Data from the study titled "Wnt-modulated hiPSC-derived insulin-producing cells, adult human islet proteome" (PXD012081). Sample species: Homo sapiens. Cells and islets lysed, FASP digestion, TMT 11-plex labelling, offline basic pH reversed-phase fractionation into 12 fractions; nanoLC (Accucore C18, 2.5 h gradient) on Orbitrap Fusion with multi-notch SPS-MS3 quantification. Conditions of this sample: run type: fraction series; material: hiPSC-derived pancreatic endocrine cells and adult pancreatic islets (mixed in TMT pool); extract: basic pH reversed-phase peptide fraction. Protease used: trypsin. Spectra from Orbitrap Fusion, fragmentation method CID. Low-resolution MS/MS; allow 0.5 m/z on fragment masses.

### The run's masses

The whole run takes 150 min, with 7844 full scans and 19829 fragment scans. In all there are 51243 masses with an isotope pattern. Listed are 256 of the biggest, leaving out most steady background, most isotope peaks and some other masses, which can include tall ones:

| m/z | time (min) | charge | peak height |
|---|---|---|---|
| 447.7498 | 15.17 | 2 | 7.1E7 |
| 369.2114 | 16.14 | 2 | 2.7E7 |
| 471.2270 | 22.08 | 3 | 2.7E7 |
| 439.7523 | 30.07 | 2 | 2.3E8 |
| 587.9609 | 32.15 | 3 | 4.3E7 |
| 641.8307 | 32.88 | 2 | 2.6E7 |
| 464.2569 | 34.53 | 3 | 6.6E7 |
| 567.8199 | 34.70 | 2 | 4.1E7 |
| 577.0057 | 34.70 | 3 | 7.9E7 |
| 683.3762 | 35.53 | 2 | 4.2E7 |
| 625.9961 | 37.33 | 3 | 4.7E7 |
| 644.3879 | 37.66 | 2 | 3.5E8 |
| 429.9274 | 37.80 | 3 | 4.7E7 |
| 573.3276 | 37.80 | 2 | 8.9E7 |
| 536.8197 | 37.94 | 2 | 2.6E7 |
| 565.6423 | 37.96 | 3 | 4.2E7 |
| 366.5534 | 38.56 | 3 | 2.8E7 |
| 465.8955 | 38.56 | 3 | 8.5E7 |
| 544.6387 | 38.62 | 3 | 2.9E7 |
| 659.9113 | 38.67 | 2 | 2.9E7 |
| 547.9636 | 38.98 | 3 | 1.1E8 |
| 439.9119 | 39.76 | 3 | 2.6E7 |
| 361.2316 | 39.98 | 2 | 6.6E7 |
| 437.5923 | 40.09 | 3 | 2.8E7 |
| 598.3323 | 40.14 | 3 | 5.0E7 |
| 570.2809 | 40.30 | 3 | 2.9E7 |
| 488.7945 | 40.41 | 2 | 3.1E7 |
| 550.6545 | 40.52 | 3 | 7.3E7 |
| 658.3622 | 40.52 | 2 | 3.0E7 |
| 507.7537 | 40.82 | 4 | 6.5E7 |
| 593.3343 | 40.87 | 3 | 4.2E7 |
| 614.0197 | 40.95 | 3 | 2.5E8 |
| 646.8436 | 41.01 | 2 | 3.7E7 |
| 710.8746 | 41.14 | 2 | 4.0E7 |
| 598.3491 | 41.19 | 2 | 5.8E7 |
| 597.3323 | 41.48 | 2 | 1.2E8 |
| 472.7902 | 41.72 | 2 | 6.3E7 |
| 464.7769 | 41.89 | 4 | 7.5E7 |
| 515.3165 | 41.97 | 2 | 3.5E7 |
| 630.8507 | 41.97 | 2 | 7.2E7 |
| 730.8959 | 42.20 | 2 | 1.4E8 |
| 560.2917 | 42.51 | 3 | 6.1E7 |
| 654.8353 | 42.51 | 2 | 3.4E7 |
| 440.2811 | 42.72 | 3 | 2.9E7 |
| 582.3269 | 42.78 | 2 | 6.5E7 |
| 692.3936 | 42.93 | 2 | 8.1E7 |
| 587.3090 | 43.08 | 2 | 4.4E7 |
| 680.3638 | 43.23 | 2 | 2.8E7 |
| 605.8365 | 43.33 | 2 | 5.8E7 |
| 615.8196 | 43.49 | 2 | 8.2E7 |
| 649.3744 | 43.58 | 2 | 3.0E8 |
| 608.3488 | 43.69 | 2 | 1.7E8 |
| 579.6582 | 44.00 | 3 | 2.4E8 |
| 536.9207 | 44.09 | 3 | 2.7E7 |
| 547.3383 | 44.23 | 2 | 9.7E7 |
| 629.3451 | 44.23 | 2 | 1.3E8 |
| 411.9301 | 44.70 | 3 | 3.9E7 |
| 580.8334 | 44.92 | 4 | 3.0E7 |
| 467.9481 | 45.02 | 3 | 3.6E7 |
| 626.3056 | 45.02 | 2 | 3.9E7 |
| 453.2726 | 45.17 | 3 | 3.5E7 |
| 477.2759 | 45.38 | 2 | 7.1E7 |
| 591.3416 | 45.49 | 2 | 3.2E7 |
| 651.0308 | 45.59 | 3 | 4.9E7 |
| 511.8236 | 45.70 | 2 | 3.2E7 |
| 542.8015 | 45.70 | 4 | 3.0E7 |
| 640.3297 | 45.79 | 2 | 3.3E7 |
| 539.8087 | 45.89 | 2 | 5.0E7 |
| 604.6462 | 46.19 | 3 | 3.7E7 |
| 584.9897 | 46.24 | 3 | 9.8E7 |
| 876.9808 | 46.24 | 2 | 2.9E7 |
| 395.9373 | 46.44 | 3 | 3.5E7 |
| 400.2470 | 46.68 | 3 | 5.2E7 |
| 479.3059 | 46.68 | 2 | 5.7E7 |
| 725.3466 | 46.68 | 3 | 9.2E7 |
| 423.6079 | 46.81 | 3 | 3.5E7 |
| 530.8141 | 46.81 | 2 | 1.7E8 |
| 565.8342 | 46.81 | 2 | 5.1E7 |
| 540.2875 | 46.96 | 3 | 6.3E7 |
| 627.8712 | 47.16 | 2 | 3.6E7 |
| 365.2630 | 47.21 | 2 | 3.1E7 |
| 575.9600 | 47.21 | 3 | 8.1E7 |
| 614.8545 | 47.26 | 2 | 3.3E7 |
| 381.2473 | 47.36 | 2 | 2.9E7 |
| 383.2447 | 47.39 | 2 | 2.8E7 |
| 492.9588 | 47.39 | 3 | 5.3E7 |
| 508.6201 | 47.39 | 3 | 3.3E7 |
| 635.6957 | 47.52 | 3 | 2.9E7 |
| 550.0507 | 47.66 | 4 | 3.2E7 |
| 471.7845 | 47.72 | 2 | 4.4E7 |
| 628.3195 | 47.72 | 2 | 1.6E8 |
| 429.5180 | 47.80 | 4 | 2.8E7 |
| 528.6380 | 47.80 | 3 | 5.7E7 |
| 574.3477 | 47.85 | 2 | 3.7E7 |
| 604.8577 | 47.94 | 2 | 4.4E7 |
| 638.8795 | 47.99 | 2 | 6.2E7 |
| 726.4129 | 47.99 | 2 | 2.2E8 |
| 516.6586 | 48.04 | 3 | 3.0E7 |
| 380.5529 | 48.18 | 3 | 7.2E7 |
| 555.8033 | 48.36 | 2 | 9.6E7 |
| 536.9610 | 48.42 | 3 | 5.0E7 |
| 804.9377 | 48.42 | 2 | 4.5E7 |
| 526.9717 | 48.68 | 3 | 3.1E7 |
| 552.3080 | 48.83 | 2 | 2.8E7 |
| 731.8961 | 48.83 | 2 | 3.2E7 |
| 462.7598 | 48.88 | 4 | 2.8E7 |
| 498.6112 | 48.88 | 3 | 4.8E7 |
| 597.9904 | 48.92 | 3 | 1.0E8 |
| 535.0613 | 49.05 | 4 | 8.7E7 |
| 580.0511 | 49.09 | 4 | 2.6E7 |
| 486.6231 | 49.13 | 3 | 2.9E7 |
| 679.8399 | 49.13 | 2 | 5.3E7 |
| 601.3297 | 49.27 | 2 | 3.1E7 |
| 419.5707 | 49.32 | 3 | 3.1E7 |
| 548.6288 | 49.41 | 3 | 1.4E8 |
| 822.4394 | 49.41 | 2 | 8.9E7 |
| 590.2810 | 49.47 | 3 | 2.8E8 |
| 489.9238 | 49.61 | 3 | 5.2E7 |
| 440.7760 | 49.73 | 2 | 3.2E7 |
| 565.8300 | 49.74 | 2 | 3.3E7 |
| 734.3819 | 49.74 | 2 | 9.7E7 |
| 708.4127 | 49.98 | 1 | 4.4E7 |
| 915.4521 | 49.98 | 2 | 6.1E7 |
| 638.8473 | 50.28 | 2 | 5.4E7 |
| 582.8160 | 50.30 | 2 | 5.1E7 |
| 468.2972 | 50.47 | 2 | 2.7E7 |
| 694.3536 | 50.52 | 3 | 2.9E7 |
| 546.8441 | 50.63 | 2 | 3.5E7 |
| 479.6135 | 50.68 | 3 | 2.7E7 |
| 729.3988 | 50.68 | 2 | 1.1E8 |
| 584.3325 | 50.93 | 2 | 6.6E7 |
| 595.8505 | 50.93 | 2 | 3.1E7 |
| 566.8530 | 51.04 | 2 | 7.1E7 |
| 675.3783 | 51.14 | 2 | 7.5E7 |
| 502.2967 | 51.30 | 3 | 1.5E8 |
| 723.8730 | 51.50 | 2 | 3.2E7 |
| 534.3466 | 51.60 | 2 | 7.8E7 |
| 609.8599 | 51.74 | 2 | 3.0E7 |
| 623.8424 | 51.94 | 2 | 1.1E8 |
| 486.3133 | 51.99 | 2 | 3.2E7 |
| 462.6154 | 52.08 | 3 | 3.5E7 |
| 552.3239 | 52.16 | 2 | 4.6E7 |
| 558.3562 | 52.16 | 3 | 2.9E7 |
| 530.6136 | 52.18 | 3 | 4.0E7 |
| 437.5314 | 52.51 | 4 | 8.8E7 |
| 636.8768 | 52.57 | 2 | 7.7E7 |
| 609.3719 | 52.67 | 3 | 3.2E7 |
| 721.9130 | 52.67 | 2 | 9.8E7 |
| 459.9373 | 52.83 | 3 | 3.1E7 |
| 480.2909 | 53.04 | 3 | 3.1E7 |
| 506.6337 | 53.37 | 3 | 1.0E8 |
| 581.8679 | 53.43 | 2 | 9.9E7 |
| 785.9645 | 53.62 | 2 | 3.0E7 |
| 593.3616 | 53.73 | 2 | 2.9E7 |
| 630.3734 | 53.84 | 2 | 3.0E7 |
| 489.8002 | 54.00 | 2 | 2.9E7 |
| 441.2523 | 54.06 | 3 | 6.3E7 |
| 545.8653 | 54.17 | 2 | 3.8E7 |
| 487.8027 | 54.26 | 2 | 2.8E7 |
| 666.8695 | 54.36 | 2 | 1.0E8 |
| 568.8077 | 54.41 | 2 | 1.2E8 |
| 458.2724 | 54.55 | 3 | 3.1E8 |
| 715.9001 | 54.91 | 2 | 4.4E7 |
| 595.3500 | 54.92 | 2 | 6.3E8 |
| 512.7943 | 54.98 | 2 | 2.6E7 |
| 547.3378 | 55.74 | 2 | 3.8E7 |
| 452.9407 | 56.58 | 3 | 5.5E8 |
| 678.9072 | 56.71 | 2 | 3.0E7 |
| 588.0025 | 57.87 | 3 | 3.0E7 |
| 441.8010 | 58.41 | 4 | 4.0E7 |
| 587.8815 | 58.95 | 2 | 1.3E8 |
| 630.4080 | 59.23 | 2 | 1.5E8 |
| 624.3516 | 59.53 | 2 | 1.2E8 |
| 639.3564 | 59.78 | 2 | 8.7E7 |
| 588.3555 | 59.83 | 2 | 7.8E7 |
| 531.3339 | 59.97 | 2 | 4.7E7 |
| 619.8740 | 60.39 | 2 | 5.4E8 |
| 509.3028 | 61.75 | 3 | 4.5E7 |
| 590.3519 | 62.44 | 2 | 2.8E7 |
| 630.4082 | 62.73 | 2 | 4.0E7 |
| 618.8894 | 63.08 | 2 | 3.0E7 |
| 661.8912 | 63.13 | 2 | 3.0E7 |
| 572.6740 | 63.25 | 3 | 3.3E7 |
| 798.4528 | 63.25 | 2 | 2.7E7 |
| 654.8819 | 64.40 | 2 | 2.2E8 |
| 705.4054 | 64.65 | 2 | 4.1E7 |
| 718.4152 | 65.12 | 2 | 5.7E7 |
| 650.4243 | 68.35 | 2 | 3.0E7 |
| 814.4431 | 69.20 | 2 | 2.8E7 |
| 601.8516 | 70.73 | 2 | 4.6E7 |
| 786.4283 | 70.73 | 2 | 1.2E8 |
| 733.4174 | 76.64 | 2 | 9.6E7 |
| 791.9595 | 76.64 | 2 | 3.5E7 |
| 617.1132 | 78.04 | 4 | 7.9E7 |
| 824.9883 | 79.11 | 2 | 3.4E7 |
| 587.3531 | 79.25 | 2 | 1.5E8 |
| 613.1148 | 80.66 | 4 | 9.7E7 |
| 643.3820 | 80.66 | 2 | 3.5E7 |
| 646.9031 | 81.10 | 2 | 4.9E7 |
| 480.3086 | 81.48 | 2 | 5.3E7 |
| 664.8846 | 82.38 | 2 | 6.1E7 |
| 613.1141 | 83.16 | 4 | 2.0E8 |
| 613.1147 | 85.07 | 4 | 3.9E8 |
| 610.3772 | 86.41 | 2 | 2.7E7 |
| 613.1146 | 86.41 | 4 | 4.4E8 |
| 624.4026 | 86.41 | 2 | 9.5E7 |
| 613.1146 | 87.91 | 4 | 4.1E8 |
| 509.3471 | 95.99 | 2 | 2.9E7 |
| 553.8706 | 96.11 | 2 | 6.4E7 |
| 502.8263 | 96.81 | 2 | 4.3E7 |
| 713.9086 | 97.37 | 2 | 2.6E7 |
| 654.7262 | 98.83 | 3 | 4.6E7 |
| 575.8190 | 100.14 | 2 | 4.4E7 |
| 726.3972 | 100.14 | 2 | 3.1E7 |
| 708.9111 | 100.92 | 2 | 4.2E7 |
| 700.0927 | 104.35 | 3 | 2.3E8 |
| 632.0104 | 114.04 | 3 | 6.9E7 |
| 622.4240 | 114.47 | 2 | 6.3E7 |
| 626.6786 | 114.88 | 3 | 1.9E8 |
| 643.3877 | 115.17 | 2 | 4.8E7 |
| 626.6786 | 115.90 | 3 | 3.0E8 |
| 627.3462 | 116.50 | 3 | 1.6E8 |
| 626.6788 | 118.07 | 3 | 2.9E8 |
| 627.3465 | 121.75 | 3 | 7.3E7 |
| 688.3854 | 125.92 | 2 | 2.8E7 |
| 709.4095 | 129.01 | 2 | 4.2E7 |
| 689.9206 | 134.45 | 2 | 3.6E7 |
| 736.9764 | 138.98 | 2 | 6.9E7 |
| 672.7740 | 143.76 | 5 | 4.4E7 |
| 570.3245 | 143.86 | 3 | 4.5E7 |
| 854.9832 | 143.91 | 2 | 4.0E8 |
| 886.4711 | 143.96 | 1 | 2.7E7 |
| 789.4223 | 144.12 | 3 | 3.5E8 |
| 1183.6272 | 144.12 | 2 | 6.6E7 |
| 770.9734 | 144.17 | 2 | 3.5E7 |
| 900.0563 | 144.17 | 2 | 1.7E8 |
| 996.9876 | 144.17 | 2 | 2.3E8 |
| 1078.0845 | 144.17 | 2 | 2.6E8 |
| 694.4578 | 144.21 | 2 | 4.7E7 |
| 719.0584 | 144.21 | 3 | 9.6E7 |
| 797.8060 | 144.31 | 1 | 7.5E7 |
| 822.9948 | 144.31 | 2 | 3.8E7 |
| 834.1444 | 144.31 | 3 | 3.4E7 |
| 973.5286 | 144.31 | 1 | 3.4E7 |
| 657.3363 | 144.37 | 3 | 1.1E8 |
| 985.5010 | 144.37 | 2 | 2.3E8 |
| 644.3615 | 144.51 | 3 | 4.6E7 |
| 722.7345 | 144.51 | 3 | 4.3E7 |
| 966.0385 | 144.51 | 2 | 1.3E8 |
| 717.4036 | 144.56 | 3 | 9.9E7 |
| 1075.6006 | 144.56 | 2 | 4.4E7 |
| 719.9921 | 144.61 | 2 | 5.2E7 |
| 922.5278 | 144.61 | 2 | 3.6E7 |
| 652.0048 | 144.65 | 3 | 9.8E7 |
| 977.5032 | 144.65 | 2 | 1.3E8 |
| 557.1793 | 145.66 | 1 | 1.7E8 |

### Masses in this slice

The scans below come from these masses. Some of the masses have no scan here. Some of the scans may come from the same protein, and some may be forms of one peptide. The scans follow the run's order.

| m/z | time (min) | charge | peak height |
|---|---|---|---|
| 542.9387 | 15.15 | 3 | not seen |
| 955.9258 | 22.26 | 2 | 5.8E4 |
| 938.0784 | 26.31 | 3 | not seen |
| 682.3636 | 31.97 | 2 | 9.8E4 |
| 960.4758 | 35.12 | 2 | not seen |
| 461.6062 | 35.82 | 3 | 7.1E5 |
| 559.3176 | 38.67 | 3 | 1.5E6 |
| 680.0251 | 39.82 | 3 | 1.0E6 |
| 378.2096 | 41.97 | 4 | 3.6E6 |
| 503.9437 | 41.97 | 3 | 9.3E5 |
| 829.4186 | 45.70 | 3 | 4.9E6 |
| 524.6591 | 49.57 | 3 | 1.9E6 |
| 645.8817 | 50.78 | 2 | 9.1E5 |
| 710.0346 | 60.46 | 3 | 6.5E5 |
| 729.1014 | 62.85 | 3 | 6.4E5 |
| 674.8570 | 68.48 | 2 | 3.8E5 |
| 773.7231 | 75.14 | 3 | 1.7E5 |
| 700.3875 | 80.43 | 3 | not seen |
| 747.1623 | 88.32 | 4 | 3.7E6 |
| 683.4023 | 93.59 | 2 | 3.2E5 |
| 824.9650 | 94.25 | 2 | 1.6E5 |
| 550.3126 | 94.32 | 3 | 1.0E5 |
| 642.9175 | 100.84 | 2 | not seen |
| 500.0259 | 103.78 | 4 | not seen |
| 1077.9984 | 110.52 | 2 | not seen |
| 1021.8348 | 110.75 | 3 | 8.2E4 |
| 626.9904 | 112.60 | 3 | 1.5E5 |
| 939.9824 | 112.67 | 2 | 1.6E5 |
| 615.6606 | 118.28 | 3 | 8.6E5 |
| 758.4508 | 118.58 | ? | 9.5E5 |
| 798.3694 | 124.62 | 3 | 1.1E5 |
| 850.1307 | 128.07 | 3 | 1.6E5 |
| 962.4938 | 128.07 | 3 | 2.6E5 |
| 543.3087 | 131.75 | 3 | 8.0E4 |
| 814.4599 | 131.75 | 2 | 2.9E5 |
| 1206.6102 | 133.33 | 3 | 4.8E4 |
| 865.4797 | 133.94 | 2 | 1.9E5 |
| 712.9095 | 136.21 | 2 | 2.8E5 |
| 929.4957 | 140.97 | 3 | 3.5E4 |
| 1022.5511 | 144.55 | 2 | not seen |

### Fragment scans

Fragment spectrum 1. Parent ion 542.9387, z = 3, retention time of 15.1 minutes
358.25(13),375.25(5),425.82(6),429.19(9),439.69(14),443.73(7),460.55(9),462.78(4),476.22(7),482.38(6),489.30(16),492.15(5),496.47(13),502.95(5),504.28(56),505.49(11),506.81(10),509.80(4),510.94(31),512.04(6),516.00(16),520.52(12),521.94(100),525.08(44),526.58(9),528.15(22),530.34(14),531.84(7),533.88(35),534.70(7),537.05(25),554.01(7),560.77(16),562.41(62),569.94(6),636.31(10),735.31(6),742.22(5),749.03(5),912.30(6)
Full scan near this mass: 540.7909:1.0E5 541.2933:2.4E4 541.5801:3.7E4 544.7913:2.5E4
Assignments: b4^2 358.25, y6^2 375.25, b5^2 439.69, a2 476.22, y4 489.30, b6^2 496.47, b2 504.28, precursor-H2O^3 537.05, b7-H2O^2 560.77, y9^2 562.41, b7^2 569.94, y5 636.31, y7 912.30
ID: [TMT6plex]-HHPNYLM[Oxidation]ANER [very strong]
Source protein: a variant or close relative of Protein RUFY3 (RUFY3, Q7L099)

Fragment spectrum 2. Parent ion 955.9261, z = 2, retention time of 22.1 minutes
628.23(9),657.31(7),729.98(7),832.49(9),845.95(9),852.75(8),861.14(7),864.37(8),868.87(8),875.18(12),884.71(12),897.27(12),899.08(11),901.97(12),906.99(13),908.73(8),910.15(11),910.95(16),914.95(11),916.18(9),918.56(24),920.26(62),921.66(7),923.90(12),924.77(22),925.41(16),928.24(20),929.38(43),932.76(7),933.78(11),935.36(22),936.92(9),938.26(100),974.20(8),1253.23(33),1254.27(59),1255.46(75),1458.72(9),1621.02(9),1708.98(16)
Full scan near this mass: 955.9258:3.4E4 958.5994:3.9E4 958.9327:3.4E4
Assignments: none
ID: no peptide assigned

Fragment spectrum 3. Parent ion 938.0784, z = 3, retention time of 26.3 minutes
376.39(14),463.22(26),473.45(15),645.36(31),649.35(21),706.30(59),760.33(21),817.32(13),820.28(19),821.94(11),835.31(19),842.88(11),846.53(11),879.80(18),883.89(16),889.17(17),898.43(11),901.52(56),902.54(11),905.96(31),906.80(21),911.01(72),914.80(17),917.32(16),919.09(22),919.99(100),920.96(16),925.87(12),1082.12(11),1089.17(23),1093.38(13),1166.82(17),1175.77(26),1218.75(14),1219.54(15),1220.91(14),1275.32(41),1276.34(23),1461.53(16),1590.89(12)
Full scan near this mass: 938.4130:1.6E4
Assignments: y2 463.22, y4 649.35, y5 706.30, y12-H2O^2 760.33, y6-H2O 817.32, y6 835.31, y8 1093.38, b20^2 1175.77, b21^2 1218.75, b10 1275.32, b10+i 1276.34, b12 1461.53
ID: [TMT6plex]-AEQGSEEEGEGEEEEEEGGESK[TMT6plex] [strong]
Source protein: ATP-binding cassette sub-family F member 1 (ABCF1, Q8NE71)

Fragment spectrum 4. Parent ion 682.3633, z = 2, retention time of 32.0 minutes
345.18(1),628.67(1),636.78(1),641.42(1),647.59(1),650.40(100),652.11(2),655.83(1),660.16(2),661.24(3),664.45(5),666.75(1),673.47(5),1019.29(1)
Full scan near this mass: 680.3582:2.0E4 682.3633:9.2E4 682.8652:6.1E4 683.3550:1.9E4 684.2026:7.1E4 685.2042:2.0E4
Assignments: y3 345.18, precursor-H2O^2 673.47
ID: [TMT6plex]-M[Oxidation]SQQVAELGR [weak]
Source protein: Nesprin-1 (SYNE1, Q8NF91), if the peptide is right

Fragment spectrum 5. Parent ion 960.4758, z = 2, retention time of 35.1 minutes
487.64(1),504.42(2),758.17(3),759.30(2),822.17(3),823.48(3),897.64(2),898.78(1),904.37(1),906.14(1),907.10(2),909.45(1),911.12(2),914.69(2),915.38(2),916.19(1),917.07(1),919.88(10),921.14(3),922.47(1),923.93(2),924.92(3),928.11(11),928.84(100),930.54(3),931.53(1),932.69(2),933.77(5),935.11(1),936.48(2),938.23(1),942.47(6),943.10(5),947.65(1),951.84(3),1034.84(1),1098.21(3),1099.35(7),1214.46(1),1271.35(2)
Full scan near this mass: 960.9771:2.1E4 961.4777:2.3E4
Assignments: b6 822.17, y7 1098.21, b8 1099.35
ID: [TMT6plex]-M[Oxidation]SSVGDYNTSEQK[TMT6plex] [strong]
Source protein: Bone morphogenetic protein 5 (BMP5, P22003)

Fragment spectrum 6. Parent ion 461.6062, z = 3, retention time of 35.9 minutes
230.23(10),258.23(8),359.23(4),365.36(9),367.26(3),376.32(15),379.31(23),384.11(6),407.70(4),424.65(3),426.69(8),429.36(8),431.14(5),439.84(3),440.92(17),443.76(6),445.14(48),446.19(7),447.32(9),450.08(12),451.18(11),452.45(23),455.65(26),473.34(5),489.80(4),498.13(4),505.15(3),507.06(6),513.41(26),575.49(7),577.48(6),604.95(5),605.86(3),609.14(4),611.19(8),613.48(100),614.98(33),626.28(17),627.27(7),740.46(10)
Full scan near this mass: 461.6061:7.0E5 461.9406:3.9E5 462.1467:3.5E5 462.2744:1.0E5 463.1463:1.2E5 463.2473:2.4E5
Assignments: b2^2 258.23, y1 376.32, b4^2 379.31, precursor-H2O^3 455.65, y3 626.28, y3+i 627.27
ID: [TMT6plex]-ERIEYSK[TMT6plex] [very strong]
Source protein: Golgi pH regulator A (GPR89A, B7ZAQ6)

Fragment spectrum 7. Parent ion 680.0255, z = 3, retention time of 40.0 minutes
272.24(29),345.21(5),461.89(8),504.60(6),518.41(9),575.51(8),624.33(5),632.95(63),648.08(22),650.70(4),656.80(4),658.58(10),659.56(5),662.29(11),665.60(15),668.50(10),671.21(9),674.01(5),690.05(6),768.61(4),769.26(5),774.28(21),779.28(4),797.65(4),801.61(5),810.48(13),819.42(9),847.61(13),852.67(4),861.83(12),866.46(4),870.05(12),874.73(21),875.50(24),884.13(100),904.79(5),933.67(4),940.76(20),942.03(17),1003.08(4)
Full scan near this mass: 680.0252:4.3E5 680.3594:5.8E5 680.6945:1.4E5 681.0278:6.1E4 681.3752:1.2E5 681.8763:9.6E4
Assignments: y2 272.24, b1 345.21, b4^2 461.89, b5^2 518.41, b6^2 575.51, b7^2 632.95, b8^2 690.05, b10^2 769.26, y7 774.28, b11-H2O^2 810.48, b11^2 819.42, y13^2 847.61, b12^2 884.13
ID: [TMT6plex]-DK[TMT6plex]YGINDNGTTEPR [very strong]
Source protein: DNA-directed RNA polymerase III subunit RPC1 (POLR3A, O14802)

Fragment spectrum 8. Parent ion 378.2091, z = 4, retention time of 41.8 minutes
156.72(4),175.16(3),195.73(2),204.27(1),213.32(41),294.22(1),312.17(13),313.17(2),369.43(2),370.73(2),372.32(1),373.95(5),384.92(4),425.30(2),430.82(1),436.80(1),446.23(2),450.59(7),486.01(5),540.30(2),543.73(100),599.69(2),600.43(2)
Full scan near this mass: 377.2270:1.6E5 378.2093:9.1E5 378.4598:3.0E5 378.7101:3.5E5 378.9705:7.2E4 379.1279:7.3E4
Assignments: y2^2 156.72, y1 175.16, y3^2 213.32, y2 312.17, precursor-H2O^4 373.95, b5^2 384.92, b6^2 450.59, b7^2 486.01, b8^2 543.73
ID: [TMT6plex]-GRVPEMADLHR [very strong]
Source protein: Superkiller complex protein 2 (SKIC2, Q15477)

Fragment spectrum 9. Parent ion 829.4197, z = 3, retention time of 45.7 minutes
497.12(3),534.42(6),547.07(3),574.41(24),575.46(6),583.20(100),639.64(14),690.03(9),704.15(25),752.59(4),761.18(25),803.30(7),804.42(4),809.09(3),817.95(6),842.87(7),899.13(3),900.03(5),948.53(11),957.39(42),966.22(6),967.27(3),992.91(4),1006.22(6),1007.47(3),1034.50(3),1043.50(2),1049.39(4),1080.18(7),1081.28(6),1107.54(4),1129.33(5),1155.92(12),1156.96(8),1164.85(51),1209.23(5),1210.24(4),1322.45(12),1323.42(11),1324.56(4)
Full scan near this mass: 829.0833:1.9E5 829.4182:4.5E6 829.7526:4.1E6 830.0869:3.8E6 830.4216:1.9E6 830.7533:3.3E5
Assignments: y5 574.41, y5+i 575.46, b7^2 583.20, b8^2 639.64, b9^2 704.15, b10^2 761.18, y7 803.30, y7+i 804.42, b13^2 957.39, y8 966.22, y8+i 967.27, b6 1049.39, y9 1080.18, y9+i 1081.28, y10 1209.23, y10+i 1210.24, y11 1322.45, y11+i 1323.42
ID: [TMT6plex]-C[Carbamidomethyl]K[TMT6plex]TGSGDIENYNDATQVR [very strong]
Source protein: Pancreatic alpha-amylase (AMY2A, P04746) (or a close relative)

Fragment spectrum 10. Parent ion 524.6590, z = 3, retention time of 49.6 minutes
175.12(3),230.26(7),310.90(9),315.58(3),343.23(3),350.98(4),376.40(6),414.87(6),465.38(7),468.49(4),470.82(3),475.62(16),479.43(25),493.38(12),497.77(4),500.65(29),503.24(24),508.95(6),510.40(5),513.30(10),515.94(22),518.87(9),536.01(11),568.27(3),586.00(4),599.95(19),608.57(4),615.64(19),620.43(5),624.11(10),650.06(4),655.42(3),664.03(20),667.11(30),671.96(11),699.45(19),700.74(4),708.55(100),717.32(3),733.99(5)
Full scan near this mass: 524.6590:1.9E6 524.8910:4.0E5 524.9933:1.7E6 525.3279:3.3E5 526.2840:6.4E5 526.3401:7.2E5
Assignments: y1 175.12, b1 343.23, b3^2 414.87, b4^2 479.43, precursor-H2O^3 518.87, b5^2 536.01, b6^2 599.95, y8^2 615.64, b7^2 664.03, b8^2 699.45
ID: [TMT6plex]-LK[TMT6plex]QELQQAR [very strong]
Source protein: Lysine-specific demethylase 5A (KDM5A, P29375)

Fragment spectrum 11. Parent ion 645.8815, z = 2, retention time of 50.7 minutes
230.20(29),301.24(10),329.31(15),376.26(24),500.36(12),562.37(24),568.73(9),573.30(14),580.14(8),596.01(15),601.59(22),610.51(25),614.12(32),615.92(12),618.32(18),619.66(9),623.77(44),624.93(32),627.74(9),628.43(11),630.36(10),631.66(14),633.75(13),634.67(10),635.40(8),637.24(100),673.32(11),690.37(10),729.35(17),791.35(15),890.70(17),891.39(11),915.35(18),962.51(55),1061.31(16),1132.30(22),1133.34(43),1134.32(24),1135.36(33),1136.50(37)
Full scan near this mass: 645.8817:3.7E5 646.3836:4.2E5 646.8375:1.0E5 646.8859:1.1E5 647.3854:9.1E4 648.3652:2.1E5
Assignments: a1 301.24, b1 329.31, y1 376.26, b3 500.36, y2 562.37, a4 573.30, precursor-H2O^2 637.24, y3-NH3 673.32, y3 690.37, b5 729.35, y4 791.35, b6 915.35, y6 962.51
ID: [TMT6plex]-VGNTQWK[TMT6plex] [very strong]
Source protein: Carbohydrate sulfotransferase 10 (CHST10, O43529)

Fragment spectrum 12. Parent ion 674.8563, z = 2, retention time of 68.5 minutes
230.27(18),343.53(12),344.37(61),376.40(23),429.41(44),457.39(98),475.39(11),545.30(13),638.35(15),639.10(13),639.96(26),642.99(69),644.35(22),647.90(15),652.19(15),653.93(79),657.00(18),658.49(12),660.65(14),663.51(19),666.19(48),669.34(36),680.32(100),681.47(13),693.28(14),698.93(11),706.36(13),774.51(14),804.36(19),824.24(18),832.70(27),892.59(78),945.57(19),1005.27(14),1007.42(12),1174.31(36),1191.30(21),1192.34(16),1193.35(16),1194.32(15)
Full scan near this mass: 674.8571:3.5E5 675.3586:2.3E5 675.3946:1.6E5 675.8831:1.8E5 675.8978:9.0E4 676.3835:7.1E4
Assignments: b1 344.37, a2 429.41, b2 457.39, precursor-H2O^2 666.19, b4 669.34, y5 680.32, y5+i 681.47, b5 832.70, y7 892.59, b6 945.57
ID: [TMT6plex]-NIPDYLNDR [very strong]
Source protein: Germinal-center associated nuclear protein (MCM3AP, O60318)

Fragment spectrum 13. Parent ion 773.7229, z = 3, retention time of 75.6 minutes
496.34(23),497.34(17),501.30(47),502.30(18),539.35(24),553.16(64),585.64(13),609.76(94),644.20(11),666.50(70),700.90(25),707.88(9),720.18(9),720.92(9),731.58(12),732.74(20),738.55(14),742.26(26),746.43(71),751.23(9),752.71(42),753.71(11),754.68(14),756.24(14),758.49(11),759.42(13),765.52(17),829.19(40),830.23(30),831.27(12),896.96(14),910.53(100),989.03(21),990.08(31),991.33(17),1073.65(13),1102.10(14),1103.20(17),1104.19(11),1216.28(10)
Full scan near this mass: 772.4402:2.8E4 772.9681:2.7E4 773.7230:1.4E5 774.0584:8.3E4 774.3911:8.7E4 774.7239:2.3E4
Assignments: b8^2 496.34, y4 or b3 501.30, b9^2 553.16, b10^2 609.76, y7 829.19, y8 989.03, b8 991.33
ID: [TMT6plex]-AAEPHAQGLLLC[Carbamidomethyl]PC[Carbamidomethyl]APNDR [strong]
Source protein: GDNF family receptor alpha-3 (GFRA3, O60609)

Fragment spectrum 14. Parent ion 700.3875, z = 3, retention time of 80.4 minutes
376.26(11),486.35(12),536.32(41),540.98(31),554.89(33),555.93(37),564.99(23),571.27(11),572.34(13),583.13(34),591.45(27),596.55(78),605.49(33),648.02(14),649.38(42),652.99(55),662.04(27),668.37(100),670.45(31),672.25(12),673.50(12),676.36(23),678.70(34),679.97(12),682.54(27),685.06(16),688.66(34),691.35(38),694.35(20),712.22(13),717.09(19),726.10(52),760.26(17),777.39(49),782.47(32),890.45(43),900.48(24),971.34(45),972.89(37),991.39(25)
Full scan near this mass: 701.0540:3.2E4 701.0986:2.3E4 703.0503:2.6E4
Assignments: y1 376.26, b7^2 486.35, y2 536.32, b8^2 554.89, y12^3 or y7-H2O^2 555.93, y7^2 564.99, y8-H2O^2 591.45, b9^2 605.49, y3 649.38, b10^2 662.04, b4 676.36, precursor-H2O^3 694.35, y10^2 712.22, b11-H2O^2 717.09, b11^2 726.10, y4 777.39, b12^2 782.47, y5 890.45, b6 900.48, b7 971.34, y6 991.39
ID: [TMT6plex]-FGLESHAHTIQIC[Carbamidomethyl]K[TMT6plex] [very strong]
Source protein: ATP-binding cassette sub-family F member 1 (ABCF1, Q8NE71)

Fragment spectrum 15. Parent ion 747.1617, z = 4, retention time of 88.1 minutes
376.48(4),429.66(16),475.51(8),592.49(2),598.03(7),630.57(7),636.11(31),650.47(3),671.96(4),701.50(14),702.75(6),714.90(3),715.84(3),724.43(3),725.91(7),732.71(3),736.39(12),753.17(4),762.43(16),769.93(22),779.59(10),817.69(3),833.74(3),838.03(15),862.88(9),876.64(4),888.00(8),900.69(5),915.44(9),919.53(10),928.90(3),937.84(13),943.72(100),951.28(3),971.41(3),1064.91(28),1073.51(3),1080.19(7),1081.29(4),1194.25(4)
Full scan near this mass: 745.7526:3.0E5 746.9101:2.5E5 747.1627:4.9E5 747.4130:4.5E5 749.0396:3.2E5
Assignments: none
ID: none found

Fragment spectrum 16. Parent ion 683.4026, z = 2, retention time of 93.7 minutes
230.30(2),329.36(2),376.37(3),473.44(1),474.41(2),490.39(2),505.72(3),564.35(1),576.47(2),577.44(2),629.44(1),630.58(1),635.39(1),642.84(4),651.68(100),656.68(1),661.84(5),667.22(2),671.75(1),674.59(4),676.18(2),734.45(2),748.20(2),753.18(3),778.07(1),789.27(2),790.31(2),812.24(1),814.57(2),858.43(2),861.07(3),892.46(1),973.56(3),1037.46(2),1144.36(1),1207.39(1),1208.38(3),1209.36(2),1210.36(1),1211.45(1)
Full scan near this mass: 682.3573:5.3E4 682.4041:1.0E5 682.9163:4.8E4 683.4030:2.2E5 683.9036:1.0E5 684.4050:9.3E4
Assignments: y1 376.37, precursor-H2O^2 674.59, b5-H2O 858.43, b6-NH3 973.56
ID: [TMT6plex]-VTM[Oxidation]LWNK[TMT6plex] [strong]
Source protein: Eukaryotic translation initiation factor 2A (EIF2A, Q9BY44)

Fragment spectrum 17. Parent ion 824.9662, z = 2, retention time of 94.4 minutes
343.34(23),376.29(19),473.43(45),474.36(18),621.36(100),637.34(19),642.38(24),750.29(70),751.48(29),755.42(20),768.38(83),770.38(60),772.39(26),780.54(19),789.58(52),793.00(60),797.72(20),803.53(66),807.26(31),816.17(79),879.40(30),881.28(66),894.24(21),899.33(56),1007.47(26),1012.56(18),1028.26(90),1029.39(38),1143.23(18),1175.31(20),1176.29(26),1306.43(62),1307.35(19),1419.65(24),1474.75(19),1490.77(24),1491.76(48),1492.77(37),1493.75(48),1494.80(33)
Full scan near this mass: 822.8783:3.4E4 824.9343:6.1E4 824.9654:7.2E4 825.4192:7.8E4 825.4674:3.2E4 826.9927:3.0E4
Assignments: y1 376.29, y2 473.43, y2+i 474.36, b4 642.38, b5 755.42, y4 780.54, precursor-H2O^2 816.17, y5 894.24, y6 1007.47, b7-NH3 1012.56, b8 1176.29
ID: [TMT6plex]-AQNVINC[Carbamidomethyl]FPK[TMT6plex] [very strong]
Source protein: PAX3- and PAX7-binding protein 1 (PAXBP1, Q9Y5B6)

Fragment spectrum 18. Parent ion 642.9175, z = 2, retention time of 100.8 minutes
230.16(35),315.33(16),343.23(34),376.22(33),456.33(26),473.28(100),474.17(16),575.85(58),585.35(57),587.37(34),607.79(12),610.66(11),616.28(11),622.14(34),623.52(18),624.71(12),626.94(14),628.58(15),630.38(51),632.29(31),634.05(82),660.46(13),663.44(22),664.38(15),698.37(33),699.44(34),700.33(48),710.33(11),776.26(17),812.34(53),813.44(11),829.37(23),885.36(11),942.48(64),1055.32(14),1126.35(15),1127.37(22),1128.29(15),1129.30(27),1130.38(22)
Assignments: a1 315.33, b1 343.23, y1 376.22, b2 456.33, y2 473.28, y2+i 474.17, b3 585.35, y3 587.37, precursor-H2O^2 634.05, b4 698.37, y4 700.33, y5 829.37, y6 942.48
ID: [TMT6plex]-ILEINPK[TMT6plex] [very strong]
Source protein: Tetratricopeptide repeat protein 12 (TTC12, Q9H892)

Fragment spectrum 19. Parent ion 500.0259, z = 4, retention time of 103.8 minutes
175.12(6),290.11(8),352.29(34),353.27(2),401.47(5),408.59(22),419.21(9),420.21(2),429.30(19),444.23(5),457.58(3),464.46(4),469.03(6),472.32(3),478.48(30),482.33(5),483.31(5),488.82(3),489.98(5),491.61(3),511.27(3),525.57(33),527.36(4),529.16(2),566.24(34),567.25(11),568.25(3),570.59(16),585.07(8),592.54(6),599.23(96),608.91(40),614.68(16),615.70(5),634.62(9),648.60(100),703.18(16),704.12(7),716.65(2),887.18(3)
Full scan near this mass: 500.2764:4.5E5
Assignments: none
ID: unassigned

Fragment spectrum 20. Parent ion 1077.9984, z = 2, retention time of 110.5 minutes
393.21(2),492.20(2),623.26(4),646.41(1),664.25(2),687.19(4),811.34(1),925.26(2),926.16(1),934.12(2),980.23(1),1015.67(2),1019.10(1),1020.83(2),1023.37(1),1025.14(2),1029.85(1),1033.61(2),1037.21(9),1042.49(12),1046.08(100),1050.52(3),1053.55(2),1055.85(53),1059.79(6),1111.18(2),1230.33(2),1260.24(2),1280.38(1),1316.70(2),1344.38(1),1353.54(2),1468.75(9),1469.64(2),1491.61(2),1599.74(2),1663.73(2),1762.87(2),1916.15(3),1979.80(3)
Assignments: b2 492.20, b4 664.25, y5 687.19, b5 811.34, b6 925.26, b6+i 926.16, b10 1353.54, b11 1468.75, b11+i 1469.64, y14 1663.73
ID: [TMT6plex]-YVTAFNGELEDYM[Oxidation]SDR [strong]
Source protein: DNA repair protein XRCC1 (XRCC1, P18887)

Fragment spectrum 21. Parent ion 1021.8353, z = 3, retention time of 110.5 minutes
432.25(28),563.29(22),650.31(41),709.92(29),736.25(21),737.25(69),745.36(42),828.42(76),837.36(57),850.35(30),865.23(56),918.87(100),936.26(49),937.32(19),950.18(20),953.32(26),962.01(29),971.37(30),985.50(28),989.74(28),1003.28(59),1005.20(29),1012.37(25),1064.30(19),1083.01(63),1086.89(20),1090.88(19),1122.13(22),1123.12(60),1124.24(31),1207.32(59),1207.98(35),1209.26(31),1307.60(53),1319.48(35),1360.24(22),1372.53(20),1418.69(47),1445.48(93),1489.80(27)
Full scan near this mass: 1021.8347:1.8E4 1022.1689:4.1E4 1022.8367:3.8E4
Assignments: y4 432.25, y5 563.29, y6 650.31, b12^2 709.92, b5 736.25, y7 737.25, b15-H2O^2 837.36, b6 850.35, y8 865.23, b16-H2O^2 918.87, y9 936.26, y9+i 937.32, y19-H2O^2 962.01, b17^2 or y19^2 971.37, b8-NH3 or y10-H2O 1005.20, b19^2 1064.30, b20-H2O^2 1090.88, y11 1122.13, b22^2 1207.32, y12 1209.26, b24-H2O^2 1307.60, b11 1319.48, b25^2 1360.24, y13 1372.53, b12 1418.69, b27^2 1445.48, b13 1489.80
ID: [TMT6plex]-QGYSANN[Deamidated]GTPVVATTYSVSAQSSMSGIR [strong]
Source protein: Diphosphoinositol polyphosphate phosphohydrolase 1 (NUDT3, O95989)

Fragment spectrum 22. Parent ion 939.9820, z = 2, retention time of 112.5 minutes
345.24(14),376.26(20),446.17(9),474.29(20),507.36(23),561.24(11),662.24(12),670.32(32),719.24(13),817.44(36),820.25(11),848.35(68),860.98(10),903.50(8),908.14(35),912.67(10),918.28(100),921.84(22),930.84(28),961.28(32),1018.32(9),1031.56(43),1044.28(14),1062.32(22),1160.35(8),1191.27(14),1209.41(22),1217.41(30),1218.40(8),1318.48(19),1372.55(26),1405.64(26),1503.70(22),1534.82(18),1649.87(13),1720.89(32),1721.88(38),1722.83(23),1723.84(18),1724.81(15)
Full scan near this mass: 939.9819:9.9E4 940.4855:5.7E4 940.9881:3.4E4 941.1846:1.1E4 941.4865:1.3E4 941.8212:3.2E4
Assignments: b1 345.24, y1 376.26, a2 446.17, b2 474.29, y2 507.36, b3 561.24, b4 662.24, y3 670.32, b5 719.24, y4 817.44, a6 820.25, b6 848.35, y5 918.28, precursor-H2O^2 930.84, b7 961.28, y6 1031.56, b8-H2O 1044.28, b8 1062.32, y7 1160.35, b9 1209.41, y8 1217.41, y8+i 1218.40, y9 1318.48, b10 1372.55, y10 1405.64, b11 1503.70, y11 1534.82
ID: [TMT6plex]-DESTGEITFYMK[TMT6plex] [very strong]
Source protein: Probable phospholipid-transporting ATPase IIA (ATP9A, O75110)

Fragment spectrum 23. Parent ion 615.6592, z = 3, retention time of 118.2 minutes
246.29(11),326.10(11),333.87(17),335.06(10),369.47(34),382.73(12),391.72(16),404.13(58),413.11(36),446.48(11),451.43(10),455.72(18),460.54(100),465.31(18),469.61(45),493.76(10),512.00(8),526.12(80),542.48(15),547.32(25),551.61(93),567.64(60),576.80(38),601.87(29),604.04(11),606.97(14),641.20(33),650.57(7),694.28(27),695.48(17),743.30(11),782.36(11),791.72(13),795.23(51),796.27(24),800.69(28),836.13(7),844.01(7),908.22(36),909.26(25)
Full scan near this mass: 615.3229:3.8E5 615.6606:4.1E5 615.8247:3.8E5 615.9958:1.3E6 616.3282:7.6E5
Assignments: y2 246.29, b6^2 333.87, b7^2 369.47, b8^2 413.11, b9^2 469.61, b10^2 526.12, y4 547.32, b11^2 576.80, y5 694.28, b13^2 743.30, y6 795.23, y6+i 796.27, b14^2 800.69, b15^2 836.13, y7 908.22, y7+i 909.26
ID: [TMT6plex]-GHGAGGASILTFWDAR [very strong]
Source protein: Pancreatic alpha-amylase (AMY2A, P04746) (or a close relative)

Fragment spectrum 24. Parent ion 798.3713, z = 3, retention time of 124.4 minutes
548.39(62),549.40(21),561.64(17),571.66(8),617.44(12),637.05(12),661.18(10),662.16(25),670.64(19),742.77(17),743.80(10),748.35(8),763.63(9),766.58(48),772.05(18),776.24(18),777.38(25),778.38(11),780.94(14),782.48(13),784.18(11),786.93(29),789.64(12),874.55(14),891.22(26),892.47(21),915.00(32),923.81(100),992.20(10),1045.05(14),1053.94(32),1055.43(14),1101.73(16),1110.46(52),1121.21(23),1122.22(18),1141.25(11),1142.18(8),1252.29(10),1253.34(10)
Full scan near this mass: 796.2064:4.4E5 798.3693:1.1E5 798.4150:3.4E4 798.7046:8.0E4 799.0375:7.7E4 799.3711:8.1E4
Assignments: y9^2 571.66, b10-H2O^2 661.18, y5 662.16, b10^2 670.64, b11-H2O^2 742.77, b5 748.35, y6 776.24, y7 891.22, y15^2 923.81, b7 992.20, b16^2 1053.94, b17^2 1110.46, y9 1141.25, y9+i 1142.18, b9 1252.29
ID: [TMT6plex]-FLGSNDEEMSYDNNPYIR [very strong]
Source protein: Collagen alpha-1(V) chain (COL5A1, P20908)

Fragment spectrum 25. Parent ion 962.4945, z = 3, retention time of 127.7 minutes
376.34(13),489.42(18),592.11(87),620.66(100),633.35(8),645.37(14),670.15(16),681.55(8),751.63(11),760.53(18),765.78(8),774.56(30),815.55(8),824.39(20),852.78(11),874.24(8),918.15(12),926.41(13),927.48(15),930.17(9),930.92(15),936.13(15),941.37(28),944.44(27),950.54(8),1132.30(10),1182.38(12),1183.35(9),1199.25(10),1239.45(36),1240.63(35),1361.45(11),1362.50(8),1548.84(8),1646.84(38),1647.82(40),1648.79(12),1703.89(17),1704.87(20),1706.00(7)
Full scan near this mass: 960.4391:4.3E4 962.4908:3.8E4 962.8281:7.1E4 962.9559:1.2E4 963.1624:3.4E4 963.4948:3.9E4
Assignments: y1 376.34, y2 489.42, y9^2 592.11, y10^2 620.66, b3 633.35, y4 645.37, y11^2 670.15, b10^2 681.55, y5 760.53, b11^2 774.56, b13^2 852.78, y15^2 927.48, b8 1132.30, b20^2 1199.25, y10 1239.45, b10 1361.45, b10+i 1362.50, b12 1646.84, b12+i 1647.82, b13 1703.89, b13+i 1704.87
ID: [TMT6plex]-QFQNGNDVNDWVGPPNNN[Deamidated]GVIK[TMT6plex] [strong]
Source protein: Pancreatic alpha-amylase (AMY2A, P04746) (or a close relative)

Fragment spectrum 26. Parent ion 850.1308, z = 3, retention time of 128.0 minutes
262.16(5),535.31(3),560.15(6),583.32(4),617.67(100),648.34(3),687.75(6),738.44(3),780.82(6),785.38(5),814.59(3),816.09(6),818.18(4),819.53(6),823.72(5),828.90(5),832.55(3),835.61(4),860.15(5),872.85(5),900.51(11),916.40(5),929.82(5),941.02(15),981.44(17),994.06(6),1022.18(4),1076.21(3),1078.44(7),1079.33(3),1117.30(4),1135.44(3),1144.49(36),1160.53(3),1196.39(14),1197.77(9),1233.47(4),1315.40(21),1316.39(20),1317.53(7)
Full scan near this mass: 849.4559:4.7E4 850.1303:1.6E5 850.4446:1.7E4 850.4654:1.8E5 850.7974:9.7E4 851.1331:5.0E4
Assignments: y2 262.16, b3 535.31, b6^2 560.15, b7^2 617.67, b4 648.34, b11^2 816.09, b12^2 872.85, y8-H2O 900.51, b13^2 929.82, b14^2 994.06, b17^2 1144.49, y12 1315.40, y12+i 1316.39
ID: [TMT6plex]-YAALLK[TMT6plex]DPTQALNEQGDSR [very strong]
Source protein: WD repeat and FYVE domain-containing protein 3 (WDFY3, Q8IZQ1)

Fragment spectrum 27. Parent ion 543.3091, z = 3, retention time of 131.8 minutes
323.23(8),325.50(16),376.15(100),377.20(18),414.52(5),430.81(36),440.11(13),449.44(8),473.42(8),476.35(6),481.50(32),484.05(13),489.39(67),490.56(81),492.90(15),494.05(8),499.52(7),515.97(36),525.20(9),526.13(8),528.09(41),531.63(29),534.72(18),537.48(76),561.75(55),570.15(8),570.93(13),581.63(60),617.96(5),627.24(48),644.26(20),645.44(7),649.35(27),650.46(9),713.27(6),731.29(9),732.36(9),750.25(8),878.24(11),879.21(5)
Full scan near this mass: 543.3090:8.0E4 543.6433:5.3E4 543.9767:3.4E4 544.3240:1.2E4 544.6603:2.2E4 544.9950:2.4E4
Assignments: y1 376.15, y1+i 377.20, b6-H2O^2 430.81, b6^2 or y5-H2O^2 440.11, y5^2 449.44, y2 489.39, b7^2 490.56, y6^2 492.90, precursor-H2O^3 537.48, b8^2 570.15, b9-H2O^2 617.96, b9^2 627.24, b4 644.26, b4+i 645.44, y3 649.35, y3+i 650.46, b5-H2O 713.27, b5 731.29, y4 750.25, b6 878.24, b6+i 879.21
ID: [TMT6plex]-SDVISFTC[Carbamidomethyl]LK[TMT6plex] [very strong]
Source protein: Activity-dependent neuroprotector homeobox protein 2 (ADNP2, Q6IQ32)

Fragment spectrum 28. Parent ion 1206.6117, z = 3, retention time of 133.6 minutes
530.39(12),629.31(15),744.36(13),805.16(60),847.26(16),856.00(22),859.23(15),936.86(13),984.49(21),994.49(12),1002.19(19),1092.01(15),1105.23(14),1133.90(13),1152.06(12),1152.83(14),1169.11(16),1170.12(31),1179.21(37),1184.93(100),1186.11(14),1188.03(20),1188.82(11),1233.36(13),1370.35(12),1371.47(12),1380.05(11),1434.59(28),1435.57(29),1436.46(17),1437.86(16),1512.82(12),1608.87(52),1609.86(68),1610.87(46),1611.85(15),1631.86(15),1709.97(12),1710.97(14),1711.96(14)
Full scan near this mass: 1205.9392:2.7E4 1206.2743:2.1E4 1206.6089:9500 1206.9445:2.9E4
Assignments: b3 530.39, b4 629.31, b5 744.36, y12^2 805.16, y5 847.26, b6 859.23, y14^2 936.86, y6 984.49, y17^2 1092.01, b8 1105.23, b9 1233.36, b11 1434.59, b11+i 1435.57, y12 1608.87, y13 1709.97, y13+i 1710.97
ID: [TMT6plex]-SNVVDDM[Oxidation]VQSNPVLYTPGEEPDHC[Carbamidomethyl]VVIK[TMT6plex] at M+2 [strong]
Source protein: Inositol-3-phosphate synthase 1 (ISYNA1, Q9NPH2)

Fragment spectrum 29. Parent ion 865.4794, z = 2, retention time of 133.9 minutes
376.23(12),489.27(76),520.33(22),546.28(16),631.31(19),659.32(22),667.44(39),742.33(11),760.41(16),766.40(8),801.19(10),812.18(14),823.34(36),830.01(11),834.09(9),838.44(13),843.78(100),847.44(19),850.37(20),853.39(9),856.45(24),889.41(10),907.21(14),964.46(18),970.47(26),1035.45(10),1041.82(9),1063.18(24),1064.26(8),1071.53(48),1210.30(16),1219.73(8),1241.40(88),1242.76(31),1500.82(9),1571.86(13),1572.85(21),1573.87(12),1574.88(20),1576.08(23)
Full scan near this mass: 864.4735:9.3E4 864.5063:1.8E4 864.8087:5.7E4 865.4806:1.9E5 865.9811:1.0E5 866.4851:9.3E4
Assignments: y1 376.23, b3 489.27, y3 520.33, b4 546.28, a5 631.31, b5 659.32, y4 667.44, b6-H2O 742.33, b6 760.41, y5 766.40, y6 823.34, precursor-H2O^2 856.45, b7-H2O 889.41, b7 907.21, b8 964.46, y7 970.47, y8 1071.53, y10 1241.40
ID: [TMT6plex]-SGDGITFGVFGSK[TMT6plex] [very strong]
Source protein: Nibrin (NBN, O60934)

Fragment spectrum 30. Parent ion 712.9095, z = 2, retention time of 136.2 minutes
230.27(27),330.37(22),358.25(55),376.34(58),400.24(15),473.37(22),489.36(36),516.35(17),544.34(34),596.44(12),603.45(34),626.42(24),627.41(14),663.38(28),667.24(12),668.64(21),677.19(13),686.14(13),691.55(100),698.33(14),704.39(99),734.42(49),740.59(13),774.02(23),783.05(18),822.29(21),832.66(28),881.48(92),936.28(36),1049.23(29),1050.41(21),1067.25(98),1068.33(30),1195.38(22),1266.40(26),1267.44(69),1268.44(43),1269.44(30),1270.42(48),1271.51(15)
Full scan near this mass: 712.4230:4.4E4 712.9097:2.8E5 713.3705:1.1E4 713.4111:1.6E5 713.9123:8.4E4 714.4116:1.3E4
Assignments: a1 330.37, b1 358.25, y1 376.34, y2 489.36, a2 516.35, b2 544.34, y3 603.45, a3 663.38, b3 691.55, precursor-H2O^2 704.39, y4 734.42, b4 822.29, y5 881.48, b5 936.28, y6 1067.25, y6+i 1068.33
ID: [TMT6plex]-QWFMNLK[TMT6plex] [very strong]
Source protein: PAX3- and PAX7-binding protein 1 (PAXBP1, Q9Y5B6)

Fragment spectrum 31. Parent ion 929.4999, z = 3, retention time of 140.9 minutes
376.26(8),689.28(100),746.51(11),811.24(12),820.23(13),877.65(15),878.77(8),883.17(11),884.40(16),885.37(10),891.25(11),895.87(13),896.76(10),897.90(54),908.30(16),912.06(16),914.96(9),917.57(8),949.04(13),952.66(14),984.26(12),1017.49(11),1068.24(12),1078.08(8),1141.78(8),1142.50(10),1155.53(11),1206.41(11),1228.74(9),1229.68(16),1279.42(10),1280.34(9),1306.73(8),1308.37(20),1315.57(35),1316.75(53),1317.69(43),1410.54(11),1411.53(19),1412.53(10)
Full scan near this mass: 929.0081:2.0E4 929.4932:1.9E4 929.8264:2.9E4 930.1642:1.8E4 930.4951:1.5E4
Assignments: y1 376.26, y8^2 689.28, y9^2 746.51, y10^2 811.24, y5 820.23, b5 883.17, b11^2 884.40, y6 891.25, y12^2 895.87, y13^2 952.66, b13^2 984.26, y14^2 1017.49, b16^2 1141.78, y16^2 1155.53, b17^2 1206.41, y17^2 1228.74, b10 1410.54
ID: [TMT6plex]-TFFEELAVEDK[TMT6plex]QAGEEEK[TMT6plex] [very strong]
Source protein: ATP-binding cassette sub-family F member 1 (ABCF1, Q8NE71)

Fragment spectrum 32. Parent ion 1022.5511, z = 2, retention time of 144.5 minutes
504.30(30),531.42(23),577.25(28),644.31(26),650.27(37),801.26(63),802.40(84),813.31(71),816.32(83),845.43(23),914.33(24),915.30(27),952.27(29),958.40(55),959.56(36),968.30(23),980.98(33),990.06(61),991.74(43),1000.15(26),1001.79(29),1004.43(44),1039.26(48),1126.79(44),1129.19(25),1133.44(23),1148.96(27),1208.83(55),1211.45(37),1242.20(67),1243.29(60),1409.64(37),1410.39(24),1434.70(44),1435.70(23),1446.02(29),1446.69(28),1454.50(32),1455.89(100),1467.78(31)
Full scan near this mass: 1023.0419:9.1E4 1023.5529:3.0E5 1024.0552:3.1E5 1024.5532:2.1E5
Assignments: y2 504.30, b3 577.25, y5-H2O 845.43, b6 952.27, y6 991.74, y10 1467.78
ID: [TMT6plex]-TMDYLVTQIMDQK[TMT6plex] [strong]
Source protein: Germinal-center associated nuclear protein (MCM3AP, O60318)

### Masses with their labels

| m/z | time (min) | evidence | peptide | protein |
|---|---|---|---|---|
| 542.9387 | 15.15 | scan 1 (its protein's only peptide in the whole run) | [TMT6plex]-HHPNYLM[Oxidation]ANER | a variant or close relative of RUFY3 (rests on one peptide) |
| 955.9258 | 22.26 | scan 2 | unlabelled | - |
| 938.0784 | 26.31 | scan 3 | [TMT6plex]-AEQGSEEEGEGEEEEEEGGESK[TMT6plex] | ABCF1 |
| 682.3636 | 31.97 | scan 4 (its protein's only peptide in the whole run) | [TMT6plex]-M[Oxidation]SQQVAELGR (uncertain) | SYNE1, if the peptide is right (rests on one peptide) |
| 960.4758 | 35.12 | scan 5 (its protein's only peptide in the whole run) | [TMT6plex]-M[Oxidation]SSVGDYNTSEQK[TMT6plex] | BMP5 (rests on one peptide) |
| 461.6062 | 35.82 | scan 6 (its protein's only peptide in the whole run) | [TMT6plex]-ERIEYSK[TMT6plex] | GPR89A (rests on one peptide) |
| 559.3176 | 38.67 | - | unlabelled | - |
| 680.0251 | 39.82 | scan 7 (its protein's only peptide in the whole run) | [TMT6plex]-DK[TMT6plex]YGINDNGTTEPR | POLR3A (rests on one peptide) |
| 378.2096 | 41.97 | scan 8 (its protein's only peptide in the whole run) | [TMT6plex]-GRVPEMADLHR | SKIC2 (rests on one peptide) |
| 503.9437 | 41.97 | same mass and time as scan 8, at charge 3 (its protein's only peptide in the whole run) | [TMT6plex]-GRVPEMADLHR | SKIC2 (rests on one peptide) |
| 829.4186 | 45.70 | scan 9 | [TMT6plex]-C[Carbamidomethyl]K[TMT6plex]TGSGDIENYNDATQVR | AMY2A (or a close relative) |
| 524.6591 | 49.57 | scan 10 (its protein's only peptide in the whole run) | [TMT6plex]-LK[TMT6plex]QELQQAR | KDM5A (rests on one peptide) |
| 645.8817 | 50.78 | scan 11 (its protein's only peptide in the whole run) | [TMT6plex]-VGNTQWK[TMT6plex] | CHST10 (rests on one peptide) |
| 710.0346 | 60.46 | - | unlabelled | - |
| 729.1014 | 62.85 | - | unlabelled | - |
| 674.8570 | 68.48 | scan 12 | [TMT6plex]-NIPDYLNDR | MCM3AP |
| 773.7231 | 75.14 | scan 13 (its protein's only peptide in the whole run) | [TMT6plex]-AAEPHAQGLLLC[Carbamidomethyl]PC[Carbamidomethyl]APNDR | GFRA3 (rests on one peptide) |
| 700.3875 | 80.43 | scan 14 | [TMT6plex]-FGLESHAHTIQIC[Carbamidomethyl]K[TMT6plex] | ABCF1 |
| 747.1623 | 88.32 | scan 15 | unlabelled | - |
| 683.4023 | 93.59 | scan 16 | [TMT6plex]-VTM[Oxidation]LWNK[TMT6plex] | EIF2A |
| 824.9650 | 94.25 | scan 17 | [TMT6plex]-AQNVINC[Carbamidomethyl]FPK[TMT6plex] | PAXBP1 |
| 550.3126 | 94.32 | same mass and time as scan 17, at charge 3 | [TMT6plex]-AQNVINC[Carbamidomethyl]FPK[TMT6plex] | PAXBP1 |
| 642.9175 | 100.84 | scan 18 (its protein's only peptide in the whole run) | [TMT6plex]-ILEINPK[TMT6plex] | TTC12 (rests on one peptide) |
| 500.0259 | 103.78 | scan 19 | unlabelled | - |
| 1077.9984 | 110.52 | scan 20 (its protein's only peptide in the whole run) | [TMT6plex]-YVTAFNGELEDYM[Oxidation]SDR | XRCC1 (rests on one peptide) |
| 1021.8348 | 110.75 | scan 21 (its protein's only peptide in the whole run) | [TMT6plex]-QGYSANN[Deamidated]GTPVVATTYSVSAQSSMSGIR | NUDT3 (rests on one peptide) |
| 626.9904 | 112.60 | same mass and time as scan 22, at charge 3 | [TMT6plex]-DESTGEITFYMK[TMT6plex] | ATP9A |
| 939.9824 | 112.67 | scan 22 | [TMT6plex]-DESTGEITFYMK[TMT6plex] | ATP9A |
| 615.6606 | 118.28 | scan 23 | [TMT6plex]-GHGAGGASILTFWDAR | AMY2A (or a close relative) |
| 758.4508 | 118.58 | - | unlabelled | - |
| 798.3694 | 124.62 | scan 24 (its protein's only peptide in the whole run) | [TMT6plex]-FLGSNDEEMSYDNNPYIR | COL5A1 (rests on one peptide) |
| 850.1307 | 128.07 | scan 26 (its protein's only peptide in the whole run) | [TMT6plex]-YAALLK[TMT6plex]DPTQALNEQGDSR | WDFY3 (rests on one peptide) |
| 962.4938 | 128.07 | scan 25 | [TMT6plex]-QFQNGNDVNDWVGPPNNN[Deamidated]GVIK[TMT6plex] | AMY2A (or a close relative) |
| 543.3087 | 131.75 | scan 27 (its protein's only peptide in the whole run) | [TMT6plex]-SDVISFTC[Carbamidomethyl]LK[TMT6plex] | ADNP2 (rests on one peptide) |
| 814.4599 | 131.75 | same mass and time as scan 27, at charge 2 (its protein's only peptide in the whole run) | [TMT6plex]-SDVISFTC[Carbamidomethyl]LK[TMT6plex] | ADNP2 (rests on one peptide) |
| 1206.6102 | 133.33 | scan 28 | [TMT6plex]-SNVVDDM[Oxidation]VQSNPVLYTPGEEPDHC[Carbamidomethyl]VVIK[TMT6plex] at M+2 | ISYNA1 |
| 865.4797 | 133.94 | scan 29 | [TMT6plex]-SGDGITFGVFGSK[TMT6plex] | NBN |
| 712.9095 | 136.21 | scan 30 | [TMT6plex]-QWFMNLK[TMT6plex] | PAXBP1 |
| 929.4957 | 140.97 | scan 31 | [TMT6plex]-TFFEELAVEDK[TMT6plex]QAGEEEK[TMT6plex] | ABCF1 |
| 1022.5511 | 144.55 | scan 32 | [TMT6plex]-TMDYLVTQIMDQK[TMT6plex] | MCM3AP |

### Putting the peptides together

- Scans 3, 14 and 31: 3 peptides of ATP-binding cassette sub-family F member 1 (ABCF1, Q8NE71). These scans cover residues 40-57, 224-245 and 729-742 of its 845 residues.
- Scans 9, 23 and 25: 3 peptides of Pancreatic alpha-amylase (AMY2A, P04746). These scans cover residues 156-173, 319-334 and 362-383 of its 511 residues. Each could also come from a close relative.
- Scans 12 and 32: 2 peptides of Germinal-center associated nuclear protein (MCM3AP, O60318). These scans cover residues 441-449 and 700-712 of its 1980 residues.
- Scans 17 and 30: 2 peptides of PAX3- and PAX7-binding protein 1 (PAXBP1, Q9Y5B6). These scans cover residues 825-841 of its 917 residues.